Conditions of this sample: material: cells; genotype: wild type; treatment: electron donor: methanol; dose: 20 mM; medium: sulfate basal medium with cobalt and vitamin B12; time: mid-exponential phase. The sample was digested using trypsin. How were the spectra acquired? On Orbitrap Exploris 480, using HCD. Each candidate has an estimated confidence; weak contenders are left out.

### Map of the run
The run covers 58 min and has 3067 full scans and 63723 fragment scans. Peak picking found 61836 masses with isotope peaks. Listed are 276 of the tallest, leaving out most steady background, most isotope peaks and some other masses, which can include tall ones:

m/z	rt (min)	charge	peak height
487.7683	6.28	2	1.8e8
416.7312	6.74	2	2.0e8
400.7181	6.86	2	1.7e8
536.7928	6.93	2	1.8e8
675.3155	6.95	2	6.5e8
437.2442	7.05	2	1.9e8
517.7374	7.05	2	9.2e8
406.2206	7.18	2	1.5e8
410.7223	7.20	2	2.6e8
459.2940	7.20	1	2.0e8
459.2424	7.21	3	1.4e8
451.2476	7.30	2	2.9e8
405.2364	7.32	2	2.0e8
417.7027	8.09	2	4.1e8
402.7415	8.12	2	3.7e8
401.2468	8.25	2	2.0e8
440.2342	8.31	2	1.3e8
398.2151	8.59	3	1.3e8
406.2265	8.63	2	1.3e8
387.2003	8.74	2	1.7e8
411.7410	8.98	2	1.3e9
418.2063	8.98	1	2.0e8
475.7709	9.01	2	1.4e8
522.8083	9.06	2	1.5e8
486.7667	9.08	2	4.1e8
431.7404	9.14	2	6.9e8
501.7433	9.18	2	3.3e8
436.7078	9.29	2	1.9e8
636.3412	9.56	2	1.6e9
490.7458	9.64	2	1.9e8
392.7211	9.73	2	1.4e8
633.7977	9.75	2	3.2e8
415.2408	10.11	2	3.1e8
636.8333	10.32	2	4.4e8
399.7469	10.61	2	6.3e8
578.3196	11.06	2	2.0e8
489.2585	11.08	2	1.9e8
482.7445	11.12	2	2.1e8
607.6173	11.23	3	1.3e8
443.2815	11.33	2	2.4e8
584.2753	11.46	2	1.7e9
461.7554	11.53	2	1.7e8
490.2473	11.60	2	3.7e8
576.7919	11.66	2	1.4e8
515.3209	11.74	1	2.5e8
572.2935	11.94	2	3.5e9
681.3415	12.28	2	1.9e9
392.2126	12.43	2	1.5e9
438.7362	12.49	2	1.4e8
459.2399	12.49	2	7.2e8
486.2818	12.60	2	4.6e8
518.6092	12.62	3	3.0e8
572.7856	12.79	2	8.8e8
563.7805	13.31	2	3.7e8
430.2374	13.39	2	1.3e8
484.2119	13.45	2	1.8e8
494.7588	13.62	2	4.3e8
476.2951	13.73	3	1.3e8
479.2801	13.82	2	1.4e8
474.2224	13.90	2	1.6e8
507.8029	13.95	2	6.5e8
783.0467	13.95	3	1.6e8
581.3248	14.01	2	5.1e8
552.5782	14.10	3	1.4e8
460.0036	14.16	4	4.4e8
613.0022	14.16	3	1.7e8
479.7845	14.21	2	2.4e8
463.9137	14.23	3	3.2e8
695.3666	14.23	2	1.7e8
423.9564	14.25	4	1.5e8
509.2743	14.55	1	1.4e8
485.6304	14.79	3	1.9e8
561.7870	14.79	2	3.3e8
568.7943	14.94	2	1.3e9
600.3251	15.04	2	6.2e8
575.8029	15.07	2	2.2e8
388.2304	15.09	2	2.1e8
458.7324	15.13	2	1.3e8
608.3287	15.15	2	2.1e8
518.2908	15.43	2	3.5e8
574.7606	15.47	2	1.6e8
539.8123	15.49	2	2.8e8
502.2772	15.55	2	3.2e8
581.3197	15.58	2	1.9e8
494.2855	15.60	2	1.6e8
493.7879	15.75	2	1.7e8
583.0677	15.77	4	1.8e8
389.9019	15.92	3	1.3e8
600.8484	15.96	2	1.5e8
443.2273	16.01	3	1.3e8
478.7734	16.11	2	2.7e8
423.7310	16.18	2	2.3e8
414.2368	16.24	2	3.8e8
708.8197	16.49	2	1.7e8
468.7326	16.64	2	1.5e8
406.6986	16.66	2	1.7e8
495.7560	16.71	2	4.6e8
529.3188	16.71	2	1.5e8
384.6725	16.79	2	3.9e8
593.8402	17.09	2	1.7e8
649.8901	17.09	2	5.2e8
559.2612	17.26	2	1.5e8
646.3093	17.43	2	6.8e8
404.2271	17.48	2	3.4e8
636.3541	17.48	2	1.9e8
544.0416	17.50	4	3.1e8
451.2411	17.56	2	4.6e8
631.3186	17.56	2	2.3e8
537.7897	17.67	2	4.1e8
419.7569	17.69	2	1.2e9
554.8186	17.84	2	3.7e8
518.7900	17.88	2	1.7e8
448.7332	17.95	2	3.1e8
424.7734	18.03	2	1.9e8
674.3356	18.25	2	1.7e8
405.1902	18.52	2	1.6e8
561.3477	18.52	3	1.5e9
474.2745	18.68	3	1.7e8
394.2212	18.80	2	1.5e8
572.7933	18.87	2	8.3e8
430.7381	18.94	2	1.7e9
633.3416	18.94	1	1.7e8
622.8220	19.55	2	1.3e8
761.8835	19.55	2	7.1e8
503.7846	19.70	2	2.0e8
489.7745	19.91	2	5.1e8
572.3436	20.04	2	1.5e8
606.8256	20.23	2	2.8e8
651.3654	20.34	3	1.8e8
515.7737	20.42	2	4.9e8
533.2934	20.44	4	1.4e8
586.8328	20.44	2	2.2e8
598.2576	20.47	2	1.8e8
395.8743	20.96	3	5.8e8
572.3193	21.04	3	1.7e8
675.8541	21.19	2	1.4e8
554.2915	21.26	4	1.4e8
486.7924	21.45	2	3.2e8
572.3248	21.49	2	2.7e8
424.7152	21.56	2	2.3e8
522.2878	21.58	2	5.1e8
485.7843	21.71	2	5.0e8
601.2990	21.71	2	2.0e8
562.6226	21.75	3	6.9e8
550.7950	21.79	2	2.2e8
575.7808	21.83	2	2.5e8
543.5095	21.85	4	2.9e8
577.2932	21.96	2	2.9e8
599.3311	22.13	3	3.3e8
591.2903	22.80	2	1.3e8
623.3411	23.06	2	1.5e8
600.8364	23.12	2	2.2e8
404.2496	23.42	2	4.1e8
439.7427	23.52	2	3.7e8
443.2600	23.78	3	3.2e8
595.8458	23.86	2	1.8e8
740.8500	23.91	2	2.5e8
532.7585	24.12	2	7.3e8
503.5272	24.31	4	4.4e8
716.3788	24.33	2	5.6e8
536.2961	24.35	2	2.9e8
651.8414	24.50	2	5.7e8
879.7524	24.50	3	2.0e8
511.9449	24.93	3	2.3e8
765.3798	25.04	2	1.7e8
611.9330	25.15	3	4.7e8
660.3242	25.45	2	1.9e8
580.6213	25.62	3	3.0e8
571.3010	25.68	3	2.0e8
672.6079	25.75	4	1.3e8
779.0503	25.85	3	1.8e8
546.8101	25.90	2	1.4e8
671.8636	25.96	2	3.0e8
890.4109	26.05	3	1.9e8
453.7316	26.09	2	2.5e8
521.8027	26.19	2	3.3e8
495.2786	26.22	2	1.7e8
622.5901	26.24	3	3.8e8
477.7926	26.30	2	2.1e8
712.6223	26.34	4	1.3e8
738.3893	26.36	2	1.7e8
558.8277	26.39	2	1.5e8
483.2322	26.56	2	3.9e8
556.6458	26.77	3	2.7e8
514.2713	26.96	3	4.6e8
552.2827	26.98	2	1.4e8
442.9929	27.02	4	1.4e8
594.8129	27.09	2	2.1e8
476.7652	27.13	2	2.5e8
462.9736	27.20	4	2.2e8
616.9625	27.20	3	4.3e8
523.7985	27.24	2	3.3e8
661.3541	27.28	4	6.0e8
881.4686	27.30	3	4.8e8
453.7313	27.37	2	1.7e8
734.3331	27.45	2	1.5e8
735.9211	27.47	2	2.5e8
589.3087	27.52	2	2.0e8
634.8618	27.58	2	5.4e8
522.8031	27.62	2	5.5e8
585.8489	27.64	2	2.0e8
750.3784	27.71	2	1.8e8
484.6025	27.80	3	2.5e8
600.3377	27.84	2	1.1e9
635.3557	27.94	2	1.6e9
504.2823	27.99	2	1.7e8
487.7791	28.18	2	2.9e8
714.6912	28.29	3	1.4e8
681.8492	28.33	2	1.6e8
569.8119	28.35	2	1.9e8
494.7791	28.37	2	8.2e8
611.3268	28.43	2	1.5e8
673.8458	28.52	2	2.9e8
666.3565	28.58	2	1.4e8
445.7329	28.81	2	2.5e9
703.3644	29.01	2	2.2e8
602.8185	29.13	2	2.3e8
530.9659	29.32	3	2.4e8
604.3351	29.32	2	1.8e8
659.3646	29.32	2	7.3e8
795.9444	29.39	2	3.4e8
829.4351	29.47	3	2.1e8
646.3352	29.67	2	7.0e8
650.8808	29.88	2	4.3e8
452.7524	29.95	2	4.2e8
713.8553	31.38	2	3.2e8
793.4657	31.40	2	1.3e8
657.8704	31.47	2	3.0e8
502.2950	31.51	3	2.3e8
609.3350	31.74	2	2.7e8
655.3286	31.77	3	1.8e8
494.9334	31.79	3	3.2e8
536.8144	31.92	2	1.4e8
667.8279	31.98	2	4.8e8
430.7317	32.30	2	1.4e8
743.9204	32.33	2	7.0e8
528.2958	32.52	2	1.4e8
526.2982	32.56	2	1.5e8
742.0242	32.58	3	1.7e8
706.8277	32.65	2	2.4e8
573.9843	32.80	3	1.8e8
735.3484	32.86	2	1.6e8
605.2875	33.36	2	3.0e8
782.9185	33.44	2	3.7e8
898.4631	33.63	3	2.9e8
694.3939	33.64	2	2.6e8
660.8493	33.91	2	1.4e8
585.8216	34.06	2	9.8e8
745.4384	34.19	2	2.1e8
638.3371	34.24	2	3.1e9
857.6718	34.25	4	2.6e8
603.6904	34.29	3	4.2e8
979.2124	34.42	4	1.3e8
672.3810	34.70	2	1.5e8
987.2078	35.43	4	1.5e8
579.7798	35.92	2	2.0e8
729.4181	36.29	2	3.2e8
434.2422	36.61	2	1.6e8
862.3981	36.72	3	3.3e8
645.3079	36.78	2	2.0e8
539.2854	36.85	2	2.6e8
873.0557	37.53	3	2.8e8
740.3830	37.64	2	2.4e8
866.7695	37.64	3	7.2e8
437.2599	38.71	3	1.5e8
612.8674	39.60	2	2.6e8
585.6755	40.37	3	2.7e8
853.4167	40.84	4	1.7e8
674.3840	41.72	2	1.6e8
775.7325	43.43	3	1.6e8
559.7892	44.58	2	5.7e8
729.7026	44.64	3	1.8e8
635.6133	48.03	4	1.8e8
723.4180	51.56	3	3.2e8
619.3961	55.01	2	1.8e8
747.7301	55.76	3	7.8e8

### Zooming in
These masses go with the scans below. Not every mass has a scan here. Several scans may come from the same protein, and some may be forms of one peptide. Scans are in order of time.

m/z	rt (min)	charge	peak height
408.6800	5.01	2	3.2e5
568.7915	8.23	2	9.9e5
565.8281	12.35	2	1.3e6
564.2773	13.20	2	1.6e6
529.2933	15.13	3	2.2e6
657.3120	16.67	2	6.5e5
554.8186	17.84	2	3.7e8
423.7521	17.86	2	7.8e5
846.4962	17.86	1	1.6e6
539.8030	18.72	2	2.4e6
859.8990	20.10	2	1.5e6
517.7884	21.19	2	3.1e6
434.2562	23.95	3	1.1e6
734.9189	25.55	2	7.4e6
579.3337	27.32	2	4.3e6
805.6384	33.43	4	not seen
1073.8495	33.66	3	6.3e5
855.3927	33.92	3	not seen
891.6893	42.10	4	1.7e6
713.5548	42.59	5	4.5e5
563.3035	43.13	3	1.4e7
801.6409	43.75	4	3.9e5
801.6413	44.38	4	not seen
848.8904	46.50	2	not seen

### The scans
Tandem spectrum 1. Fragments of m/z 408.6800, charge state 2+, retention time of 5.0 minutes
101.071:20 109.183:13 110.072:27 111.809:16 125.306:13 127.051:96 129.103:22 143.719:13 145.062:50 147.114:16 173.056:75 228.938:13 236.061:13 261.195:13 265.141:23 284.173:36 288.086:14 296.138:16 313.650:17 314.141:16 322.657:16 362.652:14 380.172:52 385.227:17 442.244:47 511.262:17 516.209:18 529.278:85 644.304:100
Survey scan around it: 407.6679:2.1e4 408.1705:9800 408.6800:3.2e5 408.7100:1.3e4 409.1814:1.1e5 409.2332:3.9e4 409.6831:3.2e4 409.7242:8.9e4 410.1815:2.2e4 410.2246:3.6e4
Interpretation: GDDSGTHK
Confidence: high
Source protein: Tungsten ABC transporter substrate-binding protein (C3Y92_14795, A0A4P6HMH1, Solidesulfovibrio carbinolicus)
Ions assigned:
- 110.07: imm(H)
- 129.10: y1-H2O
- 145.06: a2
- 147.11: y1
- 173.06: b2
- 265.14: y5 2+
- 284.17: y2
- 288.09: b3
- 296.14: internal-GTH
- 313.65: y6-H2O 2+
- 314.14: y6-NH3 2+
- 322.66: y6 2+
- 380.17: y7 2+
- 385.23: y3
- 442.24: y4
- 511.26: y5-H2O
- 529.28: y5
- 644.30: y6

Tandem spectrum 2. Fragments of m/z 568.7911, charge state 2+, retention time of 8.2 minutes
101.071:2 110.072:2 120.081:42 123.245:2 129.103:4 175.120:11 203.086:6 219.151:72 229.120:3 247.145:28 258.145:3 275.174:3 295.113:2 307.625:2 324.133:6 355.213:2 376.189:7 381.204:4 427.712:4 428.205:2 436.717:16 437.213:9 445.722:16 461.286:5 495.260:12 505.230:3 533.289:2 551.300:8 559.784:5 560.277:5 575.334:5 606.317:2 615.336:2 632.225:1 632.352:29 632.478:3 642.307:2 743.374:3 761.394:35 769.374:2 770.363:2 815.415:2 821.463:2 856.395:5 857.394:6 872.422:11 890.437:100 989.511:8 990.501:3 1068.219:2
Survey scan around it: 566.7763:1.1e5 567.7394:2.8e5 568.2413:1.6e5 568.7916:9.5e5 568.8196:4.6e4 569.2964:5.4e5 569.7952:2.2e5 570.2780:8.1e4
Interpretation: FVEEGNGTKR
Confidence: high
Source protein: Tungsten ABC transporter substrate-binding protein (C3Y92_14795, A0A4P6HMH1, Solidesulfovibrio carbinolicus)
Ions assigned:
- 120.08: imm(F)
- 175.12: y1
- 219.15: a2
- 229.12: internal-VE
- 247.15: b2
- 376.19: b3
- 381.20: y7 2+
- 436.72: y8-H2O 2+
- 437.21: y8-NH3 2+
- 445.72: y8 2+
- 461.29: y4
- 495.26: y9 2+
- 505.23: b4
- 559.78: precursor-H2O 2+
- 560.28: precursor-NH3 2+
- 575.33: y5
- 632.35: y6
- 761.39: y7
- 872.42: y8-H2O
- 890.44: y8
- 989.51: y9

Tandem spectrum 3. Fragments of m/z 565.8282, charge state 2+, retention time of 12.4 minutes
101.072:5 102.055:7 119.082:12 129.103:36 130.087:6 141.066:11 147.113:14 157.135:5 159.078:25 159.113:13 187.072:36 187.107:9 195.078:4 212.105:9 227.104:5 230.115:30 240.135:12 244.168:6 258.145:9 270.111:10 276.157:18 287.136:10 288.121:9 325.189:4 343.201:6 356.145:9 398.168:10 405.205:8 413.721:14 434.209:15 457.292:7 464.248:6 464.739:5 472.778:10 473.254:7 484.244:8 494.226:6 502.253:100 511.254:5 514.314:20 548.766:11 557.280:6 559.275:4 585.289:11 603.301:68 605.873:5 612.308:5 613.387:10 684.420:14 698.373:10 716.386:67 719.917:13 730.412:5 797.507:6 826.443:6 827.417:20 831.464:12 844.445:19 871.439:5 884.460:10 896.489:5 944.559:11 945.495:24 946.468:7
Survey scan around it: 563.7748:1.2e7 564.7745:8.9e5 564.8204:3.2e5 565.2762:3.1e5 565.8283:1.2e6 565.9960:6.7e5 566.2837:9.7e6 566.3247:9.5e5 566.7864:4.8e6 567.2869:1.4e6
Interpretation: SVLTDKATAPK
Confidence: fairly high
Source protein: tRNA (N6-threonylcarbamoyladenosine(37)-N6)-methyltransferase TrmO (tsaA, A0A4P6HJC3, Solidesulfovibrio carbinolicus)
Ions assigned:
- 129.10: y1-H2O
- 130.09: y1-NH3
- 147.11: y1
- 159.11: a2
- 187.11: b2
- 244.17: y2
- 472.78: y9 2+
- 698.37: b7-NH3
- 730.41: y7
- 831.46: y8
- 944.56: y9
Probable co-eluting peptide: GETQLTPEEK, charge 2, m/z 566.28; its peaks: b2 187.07, y2 276.16, b3 288.12, y4 502.25, y5 603.30, y6 716.39, y7 844.45, y8 945.50

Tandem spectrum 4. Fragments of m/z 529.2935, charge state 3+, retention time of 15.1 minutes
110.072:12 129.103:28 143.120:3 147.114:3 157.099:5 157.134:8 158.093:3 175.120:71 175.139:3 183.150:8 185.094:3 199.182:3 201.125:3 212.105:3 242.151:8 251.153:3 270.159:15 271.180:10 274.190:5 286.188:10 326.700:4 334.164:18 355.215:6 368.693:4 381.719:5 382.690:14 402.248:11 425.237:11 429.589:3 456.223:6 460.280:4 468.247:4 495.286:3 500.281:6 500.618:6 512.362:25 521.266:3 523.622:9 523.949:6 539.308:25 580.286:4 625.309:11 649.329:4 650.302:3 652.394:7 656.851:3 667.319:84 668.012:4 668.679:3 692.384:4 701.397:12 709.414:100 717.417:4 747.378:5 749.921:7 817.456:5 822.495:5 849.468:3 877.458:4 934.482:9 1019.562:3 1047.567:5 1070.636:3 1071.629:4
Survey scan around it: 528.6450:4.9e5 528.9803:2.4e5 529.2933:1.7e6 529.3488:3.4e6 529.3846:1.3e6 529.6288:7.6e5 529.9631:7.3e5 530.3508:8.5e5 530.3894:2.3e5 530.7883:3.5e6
Interpretation: SPDRPNPIGLHQVR
Confidence: high
Source protein: tRNA (N6-threonylcarbamoyladenosine(37)-N6)-methyltransferase TrmO (tsaA, A0A4P6HJC3, Solidesulfovibrio carbinolicus)
Ions assigned:
- 110.07: imm(H)
- 157.10: a2
- 158.09: y1-NH3
- 175.12: y1
- 185.09: b2
- 212.11: internal-PN
- 251.15: internal-LH
- 270.16: y4 2+
- 274.19: y2
- 326.70: y5 2+
- 334.16: b6 2+
- 355.22: y6 2+
- 382.69: b7 2+
- 402.25: y3
- 429.59: y11 3+
- 456.22: b4
- 460.28: y8 2+
- 500.28: y13 3+
- 500.62: y13 3+ isotope
- 523.62: precursor-NH3 3+
- 539.31: y4
- 580.29: internal-PDRPN
- 650.30: b6-NH3
- 652.39: y5
- 656.85: b12 2+
- 667.32: b6
- 692.38: y6-NH3
- 701.40: y12 2+
- 709.41: y6
- 749.92: y13 2+
- 822.50: y7
- 849.47: a8
- 877.46: b8
- 934.48: b9
- 1047.57: b10

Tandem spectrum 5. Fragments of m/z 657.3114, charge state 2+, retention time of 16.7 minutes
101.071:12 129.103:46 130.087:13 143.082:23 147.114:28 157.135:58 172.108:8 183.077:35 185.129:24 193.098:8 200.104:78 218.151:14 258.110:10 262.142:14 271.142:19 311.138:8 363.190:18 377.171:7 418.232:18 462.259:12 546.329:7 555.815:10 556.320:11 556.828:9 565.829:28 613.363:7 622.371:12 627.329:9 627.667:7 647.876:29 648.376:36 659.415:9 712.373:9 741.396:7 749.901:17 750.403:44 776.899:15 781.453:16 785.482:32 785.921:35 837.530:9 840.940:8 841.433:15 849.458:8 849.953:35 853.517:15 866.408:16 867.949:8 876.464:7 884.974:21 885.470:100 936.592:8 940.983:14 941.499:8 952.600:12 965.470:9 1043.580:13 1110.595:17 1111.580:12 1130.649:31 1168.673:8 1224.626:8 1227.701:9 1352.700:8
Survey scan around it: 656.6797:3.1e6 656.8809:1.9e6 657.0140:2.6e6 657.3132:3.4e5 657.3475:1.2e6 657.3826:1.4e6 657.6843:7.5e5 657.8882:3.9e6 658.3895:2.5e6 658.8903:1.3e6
Interpretation: GYQVADDKFDR
Confidence: low
Source protein: Radical SAM core domain-containing protein (C3Y92_16090, A0A4P6HTA4, Solidesulfovibrio carbinolicus), if the peptide is right
Ions assigned:
- 101.07: imm(Q)
- 193.10: a2
- 866.41: y7
- 965.47: y8

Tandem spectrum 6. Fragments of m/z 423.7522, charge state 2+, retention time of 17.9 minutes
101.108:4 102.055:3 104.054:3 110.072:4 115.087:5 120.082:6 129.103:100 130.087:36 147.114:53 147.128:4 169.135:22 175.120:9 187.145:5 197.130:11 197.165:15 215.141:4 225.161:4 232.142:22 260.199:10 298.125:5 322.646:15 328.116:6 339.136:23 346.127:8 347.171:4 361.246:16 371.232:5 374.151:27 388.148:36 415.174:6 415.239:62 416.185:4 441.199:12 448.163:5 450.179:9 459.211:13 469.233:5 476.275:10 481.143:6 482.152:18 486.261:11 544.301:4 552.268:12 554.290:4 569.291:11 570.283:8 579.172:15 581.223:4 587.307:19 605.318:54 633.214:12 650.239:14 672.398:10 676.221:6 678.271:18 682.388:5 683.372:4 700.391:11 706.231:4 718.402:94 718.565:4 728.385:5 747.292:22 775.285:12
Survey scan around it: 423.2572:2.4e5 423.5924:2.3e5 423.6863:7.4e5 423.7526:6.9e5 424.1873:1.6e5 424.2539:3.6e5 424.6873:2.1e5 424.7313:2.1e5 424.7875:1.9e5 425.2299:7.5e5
Interpretation: KLEDTIK
Confidence: high
Source protein: ATP synthase subunit beta (atpD, A0A4P6I4U9, Solidesulfovibrio carbinolicus)
Ions assigned:
- 101.11: a1
- 102.06: imm(E)
- 129.10: y1-H2O
- 130.09: y1-NH3
- 147.11: y1
- 187.15: internal-TI-CO
- 197.13: internal-TI-H2O
- 215.14: internal-TI
- 225.16: b2-NH3
- 260.20: y2
- 328.12: internal-EDT-H2O
- 346.13: internal-EDT
- 361.25: y3
- 371.23: b3
- 415.24: precursor-NH3 2+
- 459.21: internal-LEDT
- 469.23: b4-NH3
- 476.28: y4
- 486.26: b4
- 569.29: b5-H2O
- 570.28: b5-NH3
- 587.31: b5
- 605.32: y5
- 672.40: a6
- 683.37: b6-NH3
- 700.39: b6
- 718.40: y6

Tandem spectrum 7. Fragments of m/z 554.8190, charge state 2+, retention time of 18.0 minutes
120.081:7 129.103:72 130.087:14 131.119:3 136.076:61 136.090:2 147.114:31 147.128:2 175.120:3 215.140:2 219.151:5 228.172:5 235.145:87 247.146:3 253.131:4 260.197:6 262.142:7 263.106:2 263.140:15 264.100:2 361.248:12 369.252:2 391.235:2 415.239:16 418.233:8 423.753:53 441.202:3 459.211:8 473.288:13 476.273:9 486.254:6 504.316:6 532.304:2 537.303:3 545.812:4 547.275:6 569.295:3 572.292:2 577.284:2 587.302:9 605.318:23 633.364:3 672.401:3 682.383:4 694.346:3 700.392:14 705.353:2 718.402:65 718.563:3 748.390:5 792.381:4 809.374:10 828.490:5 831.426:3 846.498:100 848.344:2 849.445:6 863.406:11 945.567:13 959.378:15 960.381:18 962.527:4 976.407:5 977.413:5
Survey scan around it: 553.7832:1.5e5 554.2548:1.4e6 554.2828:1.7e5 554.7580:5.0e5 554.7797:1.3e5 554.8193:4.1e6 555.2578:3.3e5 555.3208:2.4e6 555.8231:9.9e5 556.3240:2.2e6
Against scan 6, the neutral mass is about 262.13 Da heavier. The two peak together, so the shorter may have broken off the longer in the ion source. Recurring here: that scan's y1, y2, y3, y4, y5 and y6. Shifted by that mass: scan 6's b3 to 633.36 (b5 here), b4 to 748.39 (b6 here), b5 to 849.45 (b7 here), b6 to 962.53 (b8 here).
Interpretation: YVKLEDTIK
Confidence: high
Source protein: ATP synthase subunit beta (atpD, A0A4P6I4U9, Solidesulfovibrio carbinolicus)
Ions assigned:
- 129.10: y1-H2O
- 130.09: y1-NH3
- 136.08: imm(Y)
- 147.11: y1
- 215.14: internal-TI
- 228.17: internal-VK
- 235.15: a2
- 260.20: y2
- 263.14: b2
- 361.25: y3
- 391.24: b3
- 415.24: y7-NH3 2+
- 423.75: y7 2+
- 459.21: internal-LEDT
- 473.29: y8 2+
- 476.27: y4
- 504.32: b4
- 545.81: precursor-H2O 2+
- 587.30: y5-H2O
- 605.32: y5
- 633.36: b5
- 700.39: y6-H2O
- 718.40: y6
- 748.39: b6
- 828.49: y7-H2O
- 831.43: b7-H2O
- 846.50: y7
- 849.45: b7
- 945.57: y8
- 962.53: b8

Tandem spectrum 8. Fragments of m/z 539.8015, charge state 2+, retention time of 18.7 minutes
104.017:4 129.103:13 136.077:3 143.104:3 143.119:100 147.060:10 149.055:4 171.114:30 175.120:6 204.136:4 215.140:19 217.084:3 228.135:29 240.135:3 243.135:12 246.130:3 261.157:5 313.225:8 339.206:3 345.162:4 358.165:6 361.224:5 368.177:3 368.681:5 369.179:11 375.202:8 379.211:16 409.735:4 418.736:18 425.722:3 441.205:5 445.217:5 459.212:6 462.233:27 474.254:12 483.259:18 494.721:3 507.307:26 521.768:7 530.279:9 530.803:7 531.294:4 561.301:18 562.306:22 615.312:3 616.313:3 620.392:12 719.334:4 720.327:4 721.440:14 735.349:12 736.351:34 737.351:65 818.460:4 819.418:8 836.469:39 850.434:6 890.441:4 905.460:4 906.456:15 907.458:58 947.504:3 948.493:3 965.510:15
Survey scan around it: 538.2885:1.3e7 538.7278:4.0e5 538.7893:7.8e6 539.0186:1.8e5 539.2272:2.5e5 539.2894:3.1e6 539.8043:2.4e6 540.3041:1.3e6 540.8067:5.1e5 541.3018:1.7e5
Interpretation: LEDTIKGFR
Confidence: high
Source protein: ATP synthase subunit beta (atpD, A0A4P6I4U9, Solidesulfovibrio carbinolicus)
Ions assigned:
- 175.12: y1
- 215.14: a2
- 243.14: b2
- 358.17: b3
- 361.22: y6 2+
- 379.21: y3
- 409.74: y7-H2O 2+
- 418.74: y7 2+
- 441.21: b4-H2O
- 459.21: b4
- 474.25: y8-H2O 2+
- 483.26: y8 2+
- 507.31: y4
- 531.29: precursor-NH3 2+
- 620.39: y5
- 721.44: y6
- 818.46: y7-H2O
- 836.47: y7
- 947.50: y8-H2O
- 948.49: y8-NH3
- 965.51: y8

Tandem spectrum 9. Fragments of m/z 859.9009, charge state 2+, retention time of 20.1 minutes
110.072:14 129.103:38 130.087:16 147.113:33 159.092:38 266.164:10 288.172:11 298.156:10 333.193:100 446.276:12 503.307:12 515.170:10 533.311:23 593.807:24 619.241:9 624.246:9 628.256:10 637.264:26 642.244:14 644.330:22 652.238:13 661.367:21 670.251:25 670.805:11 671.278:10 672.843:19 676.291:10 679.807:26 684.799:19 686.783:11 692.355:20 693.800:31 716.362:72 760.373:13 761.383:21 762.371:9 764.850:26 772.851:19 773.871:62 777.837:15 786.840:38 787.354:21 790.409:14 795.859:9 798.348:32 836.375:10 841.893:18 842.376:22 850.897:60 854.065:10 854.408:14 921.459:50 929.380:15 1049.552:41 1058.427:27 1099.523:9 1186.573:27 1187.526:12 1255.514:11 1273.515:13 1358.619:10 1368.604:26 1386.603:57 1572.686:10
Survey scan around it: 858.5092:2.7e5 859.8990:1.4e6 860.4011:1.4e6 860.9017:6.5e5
Relative to scan 1, this peptide measures about 902.44 Da heavier. Shared peaks include scan 1's y1. Moved by the same mass, divided by the ion's charge: that scan's y5 2+ to 716.36 (y12 2+ here), y6 2+ to 773.87 (y13 2+ here).
Interpretation: GDDSGTHKMEQSLWK
Confidence: high
Source protein: Tungsten ABC transporter substrate-binding protein (C3Y92_14795, A0A4P6HMH1, Solidesulfovibrio carbinolicus)
Ions assigned:
- 110.07: imm(H)
- 129.10: y1-H2O
- 130.09: y1-NH3
- 147.11: y1
- 159.09: imm(W)
- 266.16: internal-HK
- 333.19: y2
- 446.28: y3
- 515.17: b6-H2O
- 533.31: y4
- 593.81: y9 2+
- 628.26: b12-H2O 2+
- 637.26: b12 2+
- 644.33: y10 2+
- 652.24: b7-H2O
- 661.37: y5
- 670.25: b7
- 672.84: y11 2+
- 684.80: b13-H2O 2+
- 693.80: b13 2+
- 716.36: y12 2+
- 773.87: y13 2+
- 777.84: b14-H2O 2+
- 786.84: b14 2+
- 790.41: y6
- 798.35: b8
- 850.90: precursor-H2O 2+
- 921.46: y7
- 929.38: b9
- 1049.55: y8
- 1058.43: b10
- 1255.51: b12-H2O
- 1273.52: b12
- 1368.60: b13-H2O
- 1386.60: b13
- 1572.69: b14

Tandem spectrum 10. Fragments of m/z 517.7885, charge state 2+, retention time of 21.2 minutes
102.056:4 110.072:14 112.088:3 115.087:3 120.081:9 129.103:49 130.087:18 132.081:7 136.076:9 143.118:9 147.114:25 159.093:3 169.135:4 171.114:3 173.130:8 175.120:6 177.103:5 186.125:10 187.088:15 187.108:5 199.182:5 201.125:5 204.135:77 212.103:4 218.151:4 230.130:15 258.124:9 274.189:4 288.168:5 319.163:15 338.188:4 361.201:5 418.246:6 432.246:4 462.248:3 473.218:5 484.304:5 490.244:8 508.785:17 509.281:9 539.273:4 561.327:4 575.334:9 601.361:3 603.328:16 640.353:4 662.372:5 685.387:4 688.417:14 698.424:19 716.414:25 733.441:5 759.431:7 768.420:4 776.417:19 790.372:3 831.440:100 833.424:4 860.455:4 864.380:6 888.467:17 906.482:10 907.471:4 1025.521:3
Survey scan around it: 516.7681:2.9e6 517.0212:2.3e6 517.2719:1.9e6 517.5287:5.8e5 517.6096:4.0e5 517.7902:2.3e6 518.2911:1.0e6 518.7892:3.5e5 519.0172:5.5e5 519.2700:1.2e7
Interpretation: GFREIIDGK
Confidence: high
Source protein: ATP synthase subunit beta (atpD, A0A4P6I4U9, Solidesulfovibrio carbinolicus)
Ions assigned:
- 102.06: imm(E)
- 112.09: imm(R-NH3)
- 120.08: imm(F)
- 129.10: y1-H2O
- 130.09: y1-NH3
- 147.11: y1
- 177.10: a2
- 186.13: y2-H2O
- 187.09: b2-H2O
- 187.11: y2-NH3
- 204.14: y2
- 319.16: y3
- 361.20: b3
- 432.25: y4
- 462.25: a4
- 473.22: b4-NH3
- 490.24: b4
- 508.79: precursor-H2O 2+
- 575.33: a5
- 603.33: b5
- 688.42: a6
- 716.41: b6
- 831.44: b7
- 888.47: b8

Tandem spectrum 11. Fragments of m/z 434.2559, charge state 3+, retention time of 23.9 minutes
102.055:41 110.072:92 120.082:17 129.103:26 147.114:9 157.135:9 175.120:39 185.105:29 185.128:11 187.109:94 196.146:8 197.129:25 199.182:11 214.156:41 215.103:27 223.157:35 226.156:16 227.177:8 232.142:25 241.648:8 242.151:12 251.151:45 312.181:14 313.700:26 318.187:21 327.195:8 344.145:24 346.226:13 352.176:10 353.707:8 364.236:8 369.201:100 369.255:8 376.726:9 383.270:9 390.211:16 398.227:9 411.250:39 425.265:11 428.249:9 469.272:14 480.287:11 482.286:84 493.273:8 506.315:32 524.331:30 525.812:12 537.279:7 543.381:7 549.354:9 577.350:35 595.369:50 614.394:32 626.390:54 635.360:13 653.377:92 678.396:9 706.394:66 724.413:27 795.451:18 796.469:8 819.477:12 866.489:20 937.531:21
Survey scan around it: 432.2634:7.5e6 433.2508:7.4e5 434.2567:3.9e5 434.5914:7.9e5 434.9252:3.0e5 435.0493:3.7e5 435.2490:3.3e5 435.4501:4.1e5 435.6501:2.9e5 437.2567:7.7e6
Interpretation: HLLAAAELLHGR
Confidence: high
Source protein: Glycosyl transferase family 1 domain-containing protein (C3Y92_18905, A0A4P6HQ00, Solidesulfovibrio carbinolicus)
Ions assigned:
- 102.06: imm(E)
- 110.07: imm(H)
- 157.14: internal-LA-CO
- 175.12: y1
- 185.11: y3 2+
- 185.13: internal-LA
- 199.18: internal-LL-CO
- 223.16: a2
- 227.18: internal-LL
- 232.14: y2
- 241.65: y4 2+
- 251.15: b2
- 346.23: b3-H2O
- 352.18: y3-NH3
- 353.71: y6-H2O 2+
- 364.24: b3
- 369.20: y3
- 369.26: internal-LLAA
- 398.23: y7 2+
- 428.25: precursor-H2O 3+
- 469.27: y9 2+
- 482.29: y4
- 506.32: b5
- 525.81: y10 2+
- 549.35: a6
- 577.35: b6
- 595.37: y5
- 678.40: a7
- 706.39: b7
- 724.41: y6
- 795.45: y7
- 819.48: b8
- 866.49: y8
- 937.53: y9

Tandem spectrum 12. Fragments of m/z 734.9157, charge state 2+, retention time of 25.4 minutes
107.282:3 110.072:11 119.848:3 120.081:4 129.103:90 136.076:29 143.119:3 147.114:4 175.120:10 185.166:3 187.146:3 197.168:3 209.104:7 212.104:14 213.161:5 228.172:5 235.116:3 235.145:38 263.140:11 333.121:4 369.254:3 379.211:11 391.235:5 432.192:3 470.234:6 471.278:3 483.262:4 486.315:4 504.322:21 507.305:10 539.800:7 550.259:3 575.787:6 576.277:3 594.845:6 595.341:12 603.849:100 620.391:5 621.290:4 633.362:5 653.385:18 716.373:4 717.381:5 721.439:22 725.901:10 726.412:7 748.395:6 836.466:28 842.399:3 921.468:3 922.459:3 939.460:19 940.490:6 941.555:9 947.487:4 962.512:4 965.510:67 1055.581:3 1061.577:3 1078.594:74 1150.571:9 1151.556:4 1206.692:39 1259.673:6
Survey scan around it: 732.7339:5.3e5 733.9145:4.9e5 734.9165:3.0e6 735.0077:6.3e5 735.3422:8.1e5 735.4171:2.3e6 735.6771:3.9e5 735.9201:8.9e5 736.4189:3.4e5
Against scan 7, this peptide measures about 360.19 Da heavier. The peaks in common include that scan's b2, b3, b4, b5 and b6. Moved by the same mass: that scan's y1 to 507.31 (y4 here), y2 to 620.39 (y5 here), y3 to 721.44 (y6 here), y4 to 836.47 (y7 here), y5 to 965.51 (y8 here).
Interpretation: YVKLEDTIKGFR
Confidence: high
Source protein: ATP synthase subunit beta (atpD, A0A4P6I4U9, Solidesulfovibrio carbinolicus)
Ions assigned:
- 120.08: imm(F)
- 136.08: imm(Y)
- 175.12: y1
- 228.17: internal-VK
- 235.15: a2
- 263.14: b2
- 379.21: y3
- 391.24: b3
- 483.26: y8 2+
- 486.32: b4-H2O
- 504.32: b4
- 507.31: y4
- 539.80: y9 2+
- 594.85: y10-H2O 2+
- 595.34: y10-NH3 2+
- 603.85: y10 2+
- 620.39: y5
- 633.36: b5
- 653.39: y11 2+
- 721.44: y6
- 748.40: b6
- 836.47: y7
- 965.51: y8
- 1061.58: y9-NH3
- 1078.59: y9
- 1206.69: y10

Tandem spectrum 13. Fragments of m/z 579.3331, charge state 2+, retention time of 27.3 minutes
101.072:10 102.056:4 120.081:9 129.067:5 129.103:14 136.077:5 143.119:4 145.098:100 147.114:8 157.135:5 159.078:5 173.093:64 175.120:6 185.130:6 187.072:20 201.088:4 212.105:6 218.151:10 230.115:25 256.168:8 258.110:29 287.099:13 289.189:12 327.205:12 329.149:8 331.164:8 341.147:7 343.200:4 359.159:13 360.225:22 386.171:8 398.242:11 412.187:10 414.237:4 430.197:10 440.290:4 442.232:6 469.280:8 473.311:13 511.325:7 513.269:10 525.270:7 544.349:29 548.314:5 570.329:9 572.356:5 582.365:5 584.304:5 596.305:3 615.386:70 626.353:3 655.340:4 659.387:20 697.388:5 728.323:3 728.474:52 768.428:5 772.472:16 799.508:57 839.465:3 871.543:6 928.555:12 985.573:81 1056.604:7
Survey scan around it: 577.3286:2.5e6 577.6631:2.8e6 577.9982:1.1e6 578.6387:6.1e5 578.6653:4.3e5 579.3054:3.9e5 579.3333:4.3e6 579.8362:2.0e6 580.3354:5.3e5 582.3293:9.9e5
Interpretation: TAGEALAAIAAAK
Confidence: high
Source protein: Tungsten ABC transporter substrate-binding protein (C3Y92_14795, A0A4P6HMH1, Solidesulfovibrio carbinolicus)
Ions assigned:
- 101.07: internal-AG-CO
- 102.06: imm(E)
- 129.07: internal-AG
- 129.10: y1-H2O
- 145.10: a2
- 147.11: y1
- 157.14: internal-AL-CO
- 159.08: internal-GE-CO
- 173.09: b2
- 185.13: internal-AL
- 187.07: internal-GE
- 201.09: internal-EA
- 212.11: b3-H2O
- 218.15: y2
- 230.12: b3
- 256.17: internal-ALA
- 258.11: internal-AGE
- 289.19: y3
- 327.21: internal-ALAA
- 329.15: internal-AGEA
- 331.16: a4
- 341.15: b4-H2O
- 343.20: y4-NH3
- 359.16: b4
- 360.23: y4
- 412.19: b5-H2O
- 430.20: b5
- 473.31: y5
- 525.27: b6-H2O
- 544.35: y6
- 570.33: precursor-H2O 2+
- 596.31: b7-H2O
- 615.39: y7
- 728.47: y8
- 799.51: y9
- 928.56: y10
- 985.57: y11
- 1056.60: y12

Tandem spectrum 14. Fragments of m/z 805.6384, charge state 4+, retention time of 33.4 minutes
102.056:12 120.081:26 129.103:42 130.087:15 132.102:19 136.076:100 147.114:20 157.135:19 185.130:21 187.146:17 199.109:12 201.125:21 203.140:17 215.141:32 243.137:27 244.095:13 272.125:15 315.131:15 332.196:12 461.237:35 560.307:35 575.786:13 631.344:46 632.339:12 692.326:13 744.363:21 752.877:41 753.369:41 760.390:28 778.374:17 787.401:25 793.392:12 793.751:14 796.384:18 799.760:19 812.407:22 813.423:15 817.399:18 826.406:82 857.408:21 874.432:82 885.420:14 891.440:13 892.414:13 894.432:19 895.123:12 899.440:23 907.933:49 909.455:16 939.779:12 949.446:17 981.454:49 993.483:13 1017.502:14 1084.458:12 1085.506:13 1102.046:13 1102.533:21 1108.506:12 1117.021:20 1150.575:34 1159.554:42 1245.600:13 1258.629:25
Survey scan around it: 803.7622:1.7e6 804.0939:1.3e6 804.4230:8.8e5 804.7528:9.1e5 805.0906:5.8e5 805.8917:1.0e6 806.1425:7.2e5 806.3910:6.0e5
Interpretation: EIIDGKHDELPEGAFYM[Oxidation]VGDINEAVENAK
Confidence: high
Source protein: ATP synthase subunit beta (atpD, A0A4P6I4U9, Solidesulfovibrio carbinolicus)
Ions assigned:
- 102.06: a1
- 120.08: imm(F)
- 129.10: y1-H2O
- 130.09: y1-NH3
- 136.08: imm(Y)
- 147.11: y1
- 201.13: y2-NH3
- 215.14: a2
- 243.14: b2
- 244.10: internal-NE
- 272.13: internal-VGD
- 315.13: internal-NEA
- 332.20: y3
- 461.24: y4
- 560.31: y5
- 575.79: b10 2+
- 631.34: y6
- 744.36: b14-NH3 2+
- 752.88: b14 2+
- 760.39: y7
- 817.40: b15-H2O 2+
- 826.41: b15 2+
- 857.41: y8-NH3
- 874.43: y8
- 885.42: y16-NH3 2+
- 907.93: b16 2+
- 981.45: b17 2+
- 1085.51: y10-NH3
- 1102.53: y10
- 1108.51: b20-NH3 2+
- 1117.02: b20 2+
- 1150.58: b10
- 1159.55: y11
- 1258.63: y12

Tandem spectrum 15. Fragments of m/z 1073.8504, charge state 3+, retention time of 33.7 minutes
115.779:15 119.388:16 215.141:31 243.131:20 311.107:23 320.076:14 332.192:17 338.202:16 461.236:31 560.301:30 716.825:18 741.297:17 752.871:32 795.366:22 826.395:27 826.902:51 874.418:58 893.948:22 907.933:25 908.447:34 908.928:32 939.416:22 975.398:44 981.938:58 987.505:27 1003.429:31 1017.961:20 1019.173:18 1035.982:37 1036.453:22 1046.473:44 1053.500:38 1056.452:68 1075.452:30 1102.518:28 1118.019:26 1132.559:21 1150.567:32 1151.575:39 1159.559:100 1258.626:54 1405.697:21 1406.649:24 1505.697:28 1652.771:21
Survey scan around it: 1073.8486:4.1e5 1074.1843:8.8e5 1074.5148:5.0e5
The same neutral mass as scan 14, in a different charge state and at about the same time. The peaks in common include that scan's b16 2+, y3, y4, y5, y8, y10, y11 and y12.
Interpretation: EIIDGKHDELPEGAFYM[Oxidation]VGDINEAVENAK
Confidence: high
Source protein: ATP synthase subunit beta (atpD, A0A4P6I4U9, Solidesulfovibrio carbinolicus)
Ions assigned:
- 215.14: a2
- 243.13: b2
- 311.11: internal-YM[Oxidation]
- 332.19: y3
- 338.20: b3-H2O
- 461.24: y4
- 560.30: y5
- 752.87: b14 2+
- 826.40: b15 2+
- 826.90: b15 2+ isotope
- 874.42: y8
- 907.93: b16 2+
- 908.45: b8
- 987.51: y9
- 1102.52: y10
- 1132.56: b10-H2O
- 1150.57: b10
- 1151.58: b10 isotope
- 1159.56: y11
- 1258.63: y12

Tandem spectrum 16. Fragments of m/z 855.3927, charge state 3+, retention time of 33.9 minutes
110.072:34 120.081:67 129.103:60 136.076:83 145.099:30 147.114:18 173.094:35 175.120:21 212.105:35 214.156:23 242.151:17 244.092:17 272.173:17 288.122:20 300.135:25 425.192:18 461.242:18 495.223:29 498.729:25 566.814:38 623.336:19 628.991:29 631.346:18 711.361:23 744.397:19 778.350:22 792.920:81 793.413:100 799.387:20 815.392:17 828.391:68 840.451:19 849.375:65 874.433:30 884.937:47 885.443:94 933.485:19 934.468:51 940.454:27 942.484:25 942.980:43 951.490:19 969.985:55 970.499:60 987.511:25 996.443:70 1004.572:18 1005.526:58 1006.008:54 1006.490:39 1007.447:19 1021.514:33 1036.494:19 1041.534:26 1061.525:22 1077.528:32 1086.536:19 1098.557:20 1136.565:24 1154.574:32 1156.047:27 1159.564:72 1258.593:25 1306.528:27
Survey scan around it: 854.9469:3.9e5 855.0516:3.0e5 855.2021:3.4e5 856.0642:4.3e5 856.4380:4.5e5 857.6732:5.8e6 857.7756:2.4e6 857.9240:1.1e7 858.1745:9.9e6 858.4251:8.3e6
Compared with scan 14, this peptide measures about 655.37 Da lighter. Shared peaks include that scan's y1, y4, y6, y8 and y11. Shifted by that mass, divided by the ion's charge: scan 14's b14 2+ to 425.19 (b8 2+ here), b15 2+ to 498.73 (b9 2+ here).
Interpretation: HDELPEGAFYM[Oxidation]VGDINEAVENAK
Confidence: high
Source protein: ATP synthase subunit beta (atpD, A0A4P6I4U9, Solidesulfovibrio carbinolicus)
Ions assigned:
- 110.07: imm(H)
- 120.08: imm(F)
- 129.10: y1-H2O
- 136.08: imm(Y)
- 147.11: y1
- 425.19: b8 2+
- 461.24: y4
- 495.22: b4
- 498.73: b9 2+
- 631.35: y6
- 778.35: b7
- 849.38: b8
- 874.43: y8
- 884.94: y16-H2O 2+
- 885.44: y16-H2O 2+ isotope
- 970.50: y9-NH3
- 987.51: y9
- 996.44: b9
- 1159.56: y11
- 1306.53: b11

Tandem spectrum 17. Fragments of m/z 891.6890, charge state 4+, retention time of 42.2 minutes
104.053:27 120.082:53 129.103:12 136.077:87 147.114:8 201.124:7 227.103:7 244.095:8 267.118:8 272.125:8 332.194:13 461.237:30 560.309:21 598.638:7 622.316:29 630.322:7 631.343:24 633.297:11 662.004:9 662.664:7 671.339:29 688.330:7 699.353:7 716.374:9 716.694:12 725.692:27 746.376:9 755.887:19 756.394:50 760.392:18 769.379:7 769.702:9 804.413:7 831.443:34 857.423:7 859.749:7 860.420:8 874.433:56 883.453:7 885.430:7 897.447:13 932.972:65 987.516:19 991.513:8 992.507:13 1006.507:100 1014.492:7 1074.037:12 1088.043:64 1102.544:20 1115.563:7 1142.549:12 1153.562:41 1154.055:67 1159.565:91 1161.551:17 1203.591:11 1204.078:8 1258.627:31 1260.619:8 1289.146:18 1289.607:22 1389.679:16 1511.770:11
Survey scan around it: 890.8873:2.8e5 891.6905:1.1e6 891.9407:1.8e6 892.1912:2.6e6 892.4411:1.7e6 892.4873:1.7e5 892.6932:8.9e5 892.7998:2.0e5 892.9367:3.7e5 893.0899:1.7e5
Compared with scan 15, this peptide measures about 344.20 Da heavier. The peaks in common include scan 15's y3, y4, y5, y8, y9, y11 and y12.
Interpretation: GFREIIDGKHDELPEGAFYMVGDINEAVENAK
Confidence: high
Source protein: ATP synthase subunit beta (atpD, A0A4P6I4U9, Solidesulfovibrio carbinolicus)
Ions assigned:
- 104.05: imm(M)
- 120.08: imm(F)
- 129.10: y1-H2O
- 136.08: imm(Y)
- 147.11: y1
- 201.12: y2-NH3
- 227.10: internal-PE
- 244.10: internal-NE
- 272.13: internal-VGD
- 332.19: y3
- 461.24: y4
- 560.31: y5
- 598.64: b16 3+
- 622.32: b17 3+
- 631.34: y6
- 671.34: b18 3+
- 699.35: b12 2+
- 725.69: b19 3+
- 755.89: b13 2+
- 760.39: y7
- 769.38: b20 3+
- 804.41: b14 2+
- 831.44: b7
- 859.75: b23 3+
- 860.42: b15-NH3 2+
- 874.43: y8
- 897.45: b16 2+
- 932.97: b17 2+
- 987.52: y9
- 1006.51: b18 2+
- 1088.04: b19 2+
- 1102.54: y10
- 1142.55: y11-NH3
- 1153.56: b20 2+
- 1154.06: b20 2+ isotope
- 1159.57: y11
- 1258.63: y12
- 1389.68: y13

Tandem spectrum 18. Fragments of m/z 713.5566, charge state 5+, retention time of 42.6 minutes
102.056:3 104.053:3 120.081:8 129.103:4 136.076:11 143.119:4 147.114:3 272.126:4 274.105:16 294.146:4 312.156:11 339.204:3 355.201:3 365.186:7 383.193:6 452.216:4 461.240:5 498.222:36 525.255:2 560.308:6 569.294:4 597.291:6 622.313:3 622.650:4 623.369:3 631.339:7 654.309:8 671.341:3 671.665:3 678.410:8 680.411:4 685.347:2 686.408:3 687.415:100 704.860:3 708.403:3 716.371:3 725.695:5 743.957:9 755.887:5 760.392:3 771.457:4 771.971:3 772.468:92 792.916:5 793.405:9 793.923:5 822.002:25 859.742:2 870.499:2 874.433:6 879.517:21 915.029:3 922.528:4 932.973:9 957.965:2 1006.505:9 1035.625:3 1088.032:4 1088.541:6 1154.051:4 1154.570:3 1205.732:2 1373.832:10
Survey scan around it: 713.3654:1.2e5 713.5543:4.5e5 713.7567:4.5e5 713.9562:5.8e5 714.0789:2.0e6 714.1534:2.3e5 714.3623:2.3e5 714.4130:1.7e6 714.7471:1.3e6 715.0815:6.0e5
Same neutral mass as scan 17, in a different charge state and at about the same time. Shared peaks include that scan's b19 3+, b23 3+, y1, y4, y5, y6, y7 and y8.
Interpretation: GFREIIDGKHDELPEGAFYMVGDINEAVENAK
Confidence: fairly high
Source protein: ATP synthase subunit beta (atpD, A0A4P6I4U9, Solidesulfovibrio carbinolicus)
Ions assigned:
- 102.06: imm(E)
- 104.05: imm(M)
- 120.08: imm(F)
- 129.10: y1-H2O
- 136.08: imm(Y)
- 147.11: y1
- 461.24: y4
- 560.31: y5
- 622.31: b17 3+
- 622.65: b17 3+ isotope
- 631.34: y6
- 671.34: b18 3+
- 725.70: b19 3+
- 755.89: b13 2+
- 760.39: y7
- 859.74: b23 3+
- 874.43: y8
- 932.97: b17 2+
- 1006.51: b18 2+
- 1088.03: b19 2+
- 1088.54: b19 2+ isotope

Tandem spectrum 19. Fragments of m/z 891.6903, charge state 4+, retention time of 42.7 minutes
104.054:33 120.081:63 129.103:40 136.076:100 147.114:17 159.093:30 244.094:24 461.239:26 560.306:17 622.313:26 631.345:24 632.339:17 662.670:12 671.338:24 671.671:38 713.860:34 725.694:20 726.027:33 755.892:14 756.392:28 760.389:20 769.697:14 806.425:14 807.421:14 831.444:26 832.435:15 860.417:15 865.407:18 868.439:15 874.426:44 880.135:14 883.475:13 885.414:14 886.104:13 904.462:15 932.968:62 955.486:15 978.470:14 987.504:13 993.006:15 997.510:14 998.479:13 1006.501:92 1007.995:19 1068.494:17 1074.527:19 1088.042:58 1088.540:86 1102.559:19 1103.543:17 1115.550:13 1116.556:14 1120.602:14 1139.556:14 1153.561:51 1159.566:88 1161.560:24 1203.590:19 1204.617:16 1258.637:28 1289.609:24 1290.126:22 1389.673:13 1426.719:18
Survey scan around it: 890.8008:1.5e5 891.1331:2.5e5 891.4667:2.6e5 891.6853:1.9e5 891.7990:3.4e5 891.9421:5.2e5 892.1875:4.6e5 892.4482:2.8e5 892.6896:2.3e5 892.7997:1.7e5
Same precursor as scan 17. Recurring here: scan 17's y6, y7, y8, y9, y10, y11, y12 and y13.
Interpretation: GFREIIDGKHDELPEGAFYMVGDINEAVENAK
Confidence: high
Source protein: ATP synthase subunit beta (atpD, A0A4P6I4U9, Solidesulfovibrio carbinolicus)
Ions assigned:
- 104.05: imm(M)
- 120.08: imm(F)
- 129.10: y1-H2O
- 136.08: imm(Y)
- 147.11: y1
- 244.09: internal-NE
- 461.24: y4
- 560.31: y5
- 622.31: b17 3+
- 631.35: y6
- 671.34: b18 3+
- 671.67: b18 3+ isotope
- 725.69: b19 3+
- 726.03: b19 3+ isotope
- 755.89: b13 2+
- 760.39: y7
- 831.44: b7
- 860.42: b15-NH3 2+
- 874.43: y8
- 932.97: b17 2+
- 978.47: b26 3+
- 987.50: y9
- 997.51: b18-H2O 2+
- 1006.50: b18 2+
- 1088.04: b19 2+
- 1088.54: b19 2+ isotope
- 1102.56: y10
- 1139.56: y21-H2O 2+
- 1153.56: b20 2+
- 1159.57: y11
- 1258.64: y12
- 1389.67: y13

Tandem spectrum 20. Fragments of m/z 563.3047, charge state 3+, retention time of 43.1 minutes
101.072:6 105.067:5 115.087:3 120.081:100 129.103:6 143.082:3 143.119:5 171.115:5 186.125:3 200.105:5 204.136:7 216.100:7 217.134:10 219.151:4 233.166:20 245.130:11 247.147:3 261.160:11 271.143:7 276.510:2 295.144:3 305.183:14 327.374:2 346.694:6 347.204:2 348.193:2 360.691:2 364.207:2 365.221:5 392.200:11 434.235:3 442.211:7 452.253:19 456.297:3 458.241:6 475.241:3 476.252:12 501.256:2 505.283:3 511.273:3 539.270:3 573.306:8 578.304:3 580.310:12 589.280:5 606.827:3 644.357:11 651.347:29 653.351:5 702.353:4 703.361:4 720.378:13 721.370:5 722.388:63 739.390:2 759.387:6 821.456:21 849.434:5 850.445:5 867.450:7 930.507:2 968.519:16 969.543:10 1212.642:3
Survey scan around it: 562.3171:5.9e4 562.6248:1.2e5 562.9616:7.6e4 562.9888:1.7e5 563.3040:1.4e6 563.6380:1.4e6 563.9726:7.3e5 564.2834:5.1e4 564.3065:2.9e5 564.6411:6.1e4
Interpretation: FLSQPFFVAAQFTGK
Confidence: high
Source protein: ATP synthase subunit beta (atpD, A0A4P6I4U9, Solidesulfovibrio carbinolicus)
Ions assigned:
- 101.07: imm(Q)
- 115.09: internal-AA-CO
- 120.08: imm(F)
- 129.10: y1-H2O
- 143.08: internal-AA
- 143.12: internal-VA-CO
- 171.12: internal-VA
- 186.13: y2-H2O
- 200.11: internal-AQ
- 204.14: y2
- 216.10: internal-SQ
- 217.13: internal-PF-CO
- 219.15: internal-FV-CO
- 233.17: a2
- 245.13: internal-PF
- 247.15: internal-FV
- 261.16: b2
- 271.14: internal-AAQ
- 295.14: internal-FF
- 305.18: y3
- 348.19: b3
- 392.20: internal-PFF
- 452.25: y4
- 458.24: b4-H2O
- 476.25: b4
- 573.31: b5
- 580.31: y5
- 606.83: y11 2+
- 651.35: y6
- 720.38: b6
- 722.39: y7
- 821.46: y8
- 849.43: b7-H2O
- 850.45: b7-H2O isotope
- 867.45: b7
- 968.52: y9
- 1212.64: y11

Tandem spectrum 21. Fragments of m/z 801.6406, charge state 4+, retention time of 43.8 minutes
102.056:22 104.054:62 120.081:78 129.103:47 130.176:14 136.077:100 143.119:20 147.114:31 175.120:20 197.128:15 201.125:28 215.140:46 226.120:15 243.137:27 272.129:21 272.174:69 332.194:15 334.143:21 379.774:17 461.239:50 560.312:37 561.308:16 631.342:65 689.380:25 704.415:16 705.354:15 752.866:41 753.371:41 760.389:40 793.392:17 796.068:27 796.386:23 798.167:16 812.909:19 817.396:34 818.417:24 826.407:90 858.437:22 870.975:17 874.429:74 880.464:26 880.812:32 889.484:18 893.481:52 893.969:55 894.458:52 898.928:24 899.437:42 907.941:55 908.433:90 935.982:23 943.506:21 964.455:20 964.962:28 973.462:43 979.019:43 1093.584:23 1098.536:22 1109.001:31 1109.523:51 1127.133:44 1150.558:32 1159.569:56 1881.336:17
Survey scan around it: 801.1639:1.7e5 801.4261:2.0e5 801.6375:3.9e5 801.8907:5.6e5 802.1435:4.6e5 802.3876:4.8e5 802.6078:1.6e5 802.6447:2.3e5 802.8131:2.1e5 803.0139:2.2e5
Against scan 14, the neutral mass is about 15.99 Da lighter. Shared peaks include that scan's y1, y3, y4, y5, y6, y7, y8 and y11. Moved by the same mass, divided by the ion's charge: scan 14's b17 2+ to 973.46, b20 2+ to 1109.00.
Interpretation: EIIDGKHDELPEGAFYMVGDINEAVENAK
Confidence: high
Source protein: ATP synthase subunit beta (atpD, A0A4P6I4U9, Solidesulfovibrio carbinolicus)
Ions assigned:
- 102.06: a1
- 104.05: imm(M)
- 120.08: imm(F)
- 129.10: y1-H2O
- 136.08: imm(Y)
- 147.11: y1
- 201.13: y2-NH3
- 215.14: a2
- 243.14: b2
- 332.19: y3
- 461.24: y4
- 560.31: y5
- 631.34: y6
- 752.87: b14 2+
- 753.37: b14 2+ isotope
- 760.39: y7
- 817.40: b15-H2O 2+
- 826.41: b15 2+
- 874.43: y8
- 898.93: b16-H2O 2+
- 899.44: b16-NH3 2+
- 907.94: b16 2+
- 964.46: b17-H2O 2+
- 964.96: b17-NH3 2+
- 973.46: b17 2+
- 1109.00: b20 2+
- 1150.56: b10
- 1159.57: y11

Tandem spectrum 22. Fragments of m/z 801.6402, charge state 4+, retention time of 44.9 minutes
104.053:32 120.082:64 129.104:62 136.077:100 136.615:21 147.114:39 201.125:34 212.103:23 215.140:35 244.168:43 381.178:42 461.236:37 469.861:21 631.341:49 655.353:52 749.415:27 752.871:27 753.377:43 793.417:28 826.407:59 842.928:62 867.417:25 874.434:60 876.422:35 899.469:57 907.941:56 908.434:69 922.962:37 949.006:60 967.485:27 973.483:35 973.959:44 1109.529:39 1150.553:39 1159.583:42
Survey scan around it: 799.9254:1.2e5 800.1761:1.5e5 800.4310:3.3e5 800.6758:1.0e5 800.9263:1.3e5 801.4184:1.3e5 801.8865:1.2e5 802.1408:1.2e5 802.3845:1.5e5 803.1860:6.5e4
The same precursor as scan 21. Recurring here: that scan's b10, b14 2+, b15 2+, b16 2+, y1, y4, y6 and y8.
Interpretation: EIIDGKHDELPEGAFYMVGDINEAVENAK
Confidence: fairly high
Source protein: ATP synthase subunit beta (atpD, A0A4P6I4U9, Solidesulfovibrio carbinolicus)
Ions assigned:
- 104.05: imm(M)
- 120.08: imm(F)
- 129.10: y1-H2O
- 136.08: imm(Y)
- 147.11: y1
- 201.13: y2-NH3
- 215.14: a2
- 461.24: y4
- 631.34: y6
- 752.87: b14 2+
- 753.38: b14 2+ isotope
- 793.42: b7
- 826.41: b15 2+
- 874.43: y8
- 907.94: b16 2+
- 908.43: b8
- 1150.55: b10

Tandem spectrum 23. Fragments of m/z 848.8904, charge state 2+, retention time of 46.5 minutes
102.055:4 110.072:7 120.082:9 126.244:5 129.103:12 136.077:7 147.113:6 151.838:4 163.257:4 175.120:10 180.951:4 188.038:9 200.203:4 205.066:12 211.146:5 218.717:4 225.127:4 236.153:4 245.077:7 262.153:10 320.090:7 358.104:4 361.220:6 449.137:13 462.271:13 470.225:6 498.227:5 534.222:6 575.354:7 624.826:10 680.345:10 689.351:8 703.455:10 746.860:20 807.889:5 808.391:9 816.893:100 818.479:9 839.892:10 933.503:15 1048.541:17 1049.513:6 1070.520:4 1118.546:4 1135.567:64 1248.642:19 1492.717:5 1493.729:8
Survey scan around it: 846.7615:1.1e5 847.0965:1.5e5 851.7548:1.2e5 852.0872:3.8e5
Interpretation: GM[Oxidation]DELSDDDKLTVSR
Confidence: high
Source protein: ATP synthase subunit beta (atpD, A0A4P6I4U9, Solidesulfovibrio carbinolicus)
Ions assigned:
- 102.06: imm(E)
- 175.12: y1
- 205.07: b2
- 245.08: internal-DE
- 262.15: y2
- 320.09: b3
- 361.22: y3
- 449.14: b4
- 462.27: y4
- 575.35: y5
- 624.83: y11 2+
- 680.35: y12-H2O 2+
- 689.35: y12 2+
- 703.46: y6
- 746.86: y13 2+
- 816.89: precursor-CH4SO 2+
- 818.48: y7
- 839.89: precursor-H2O 2+
- 933.50: y8
- 1048.54: y9
- 1118.55: y10-NH3
- 1135.57: y10
- 1248.64: y11
- 1492.72: y13
- 1493.73: y13 isotope

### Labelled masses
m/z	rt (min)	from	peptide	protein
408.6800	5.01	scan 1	GDDSGTHK	Tungsten ABC transporter substrate-binding protein (A0A4P6HMH1)
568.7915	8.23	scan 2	FVEEGNGTKR	Tungsten ABC transporter substrate-binding protein (A0A4P6HMH1)
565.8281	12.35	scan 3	SVLTDKATAPK	tsaA
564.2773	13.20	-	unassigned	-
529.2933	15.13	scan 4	SPDRPNPIGLHQVR	tsaA
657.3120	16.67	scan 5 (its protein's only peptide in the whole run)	GYQVADDKFDR (uncertain)	Radical SAM core domain-containing protein (A0A4P6HTA4), if the peptide is right (rests on one peptide)
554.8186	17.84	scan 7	YVKLEDTIK	atpD
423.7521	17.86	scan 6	KLEDTIK	atpD
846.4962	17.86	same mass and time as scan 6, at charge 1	KLEDTIK	atpD
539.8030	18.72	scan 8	LEDTIKGFR	atpD
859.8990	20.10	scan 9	GDDSGTHKMEQSLWK	Tungsten ABC transporter substrate-binding protein (A0A4P6HMH1)
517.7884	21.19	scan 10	GFREIIDGK	atpD
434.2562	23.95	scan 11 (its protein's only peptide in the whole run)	HLLAAAELLHGR	Glycosyl transferase family 1 domain-containing protein (A0A4P6HQ00) (rests on one peptide)
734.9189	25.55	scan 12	YVKLEDTIKGFR	atpD
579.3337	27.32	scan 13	TAGEALAAIAAAK	Tungsten ABC transporter substrate-binding protein (A0A4P6HMH1)
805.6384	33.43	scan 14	EIIDGKHDELPEGAFYM[Oxidation]VGDINEAVENAK	atpD
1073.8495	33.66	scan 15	EIIDGKHDELPEGAFYM[Oxidation]VGDINEAVENAK	atpD
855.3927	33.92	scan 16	HDELPEGAFYM[Oxidation]VGDINEAVENAK	atpD
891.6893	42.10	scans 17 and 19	GFREIIDGKHDELPEGAFYMVGDINEAVENAK	atpD
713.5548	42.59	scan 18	GFREIIDGKHDELPEGAFYMVGDINEAVENAK	atpD
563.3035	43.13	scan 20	FLSQPFFVAAQFTGK	atpD
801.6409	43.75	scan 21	EIIDGKHDELPEGAFYMVGDINEAVENAK	atpD
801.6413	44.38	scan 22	EIIDGKHDELPEGAFYMVGDINEAVENAK	atpD
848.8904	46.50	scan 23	GM[Oxidation]DELSDDDKLTVSR	atpD

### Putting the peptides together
- Scans 1, 2, 9 and 13: 4 peptides of Tungsten ABC transporter substrate-binding protein (C3Y92_14795, A0A4P6HMH1, Solidesulfovibrio carbinolicus). These scans cover residues 92-101, 125-137 and 144-158 of its 277 residues.
- Scans 3 and 4: 2 peptides of tRNA (N6-threonylcarbamoyladenosine(37)-N6)-methyltransferase TrmO (tsaA, A0A4P6HJC3, Solidesulfovibrio carbinolicus). These scans cover residues 13-23 and 87-100 of its 135 residues.
- Scans 6, 7, 8, 10, 12, 14, 15, 16, 17, 18, 19, 20, 21, 22 and 23: 10 peptides of ATP synthase subunit beta (atpD, A0A4P6I4U9, Solidesulfovibrio carbinolicus). These scans cover residues 389-403, 410-424 and 428-468 of its 470 residues.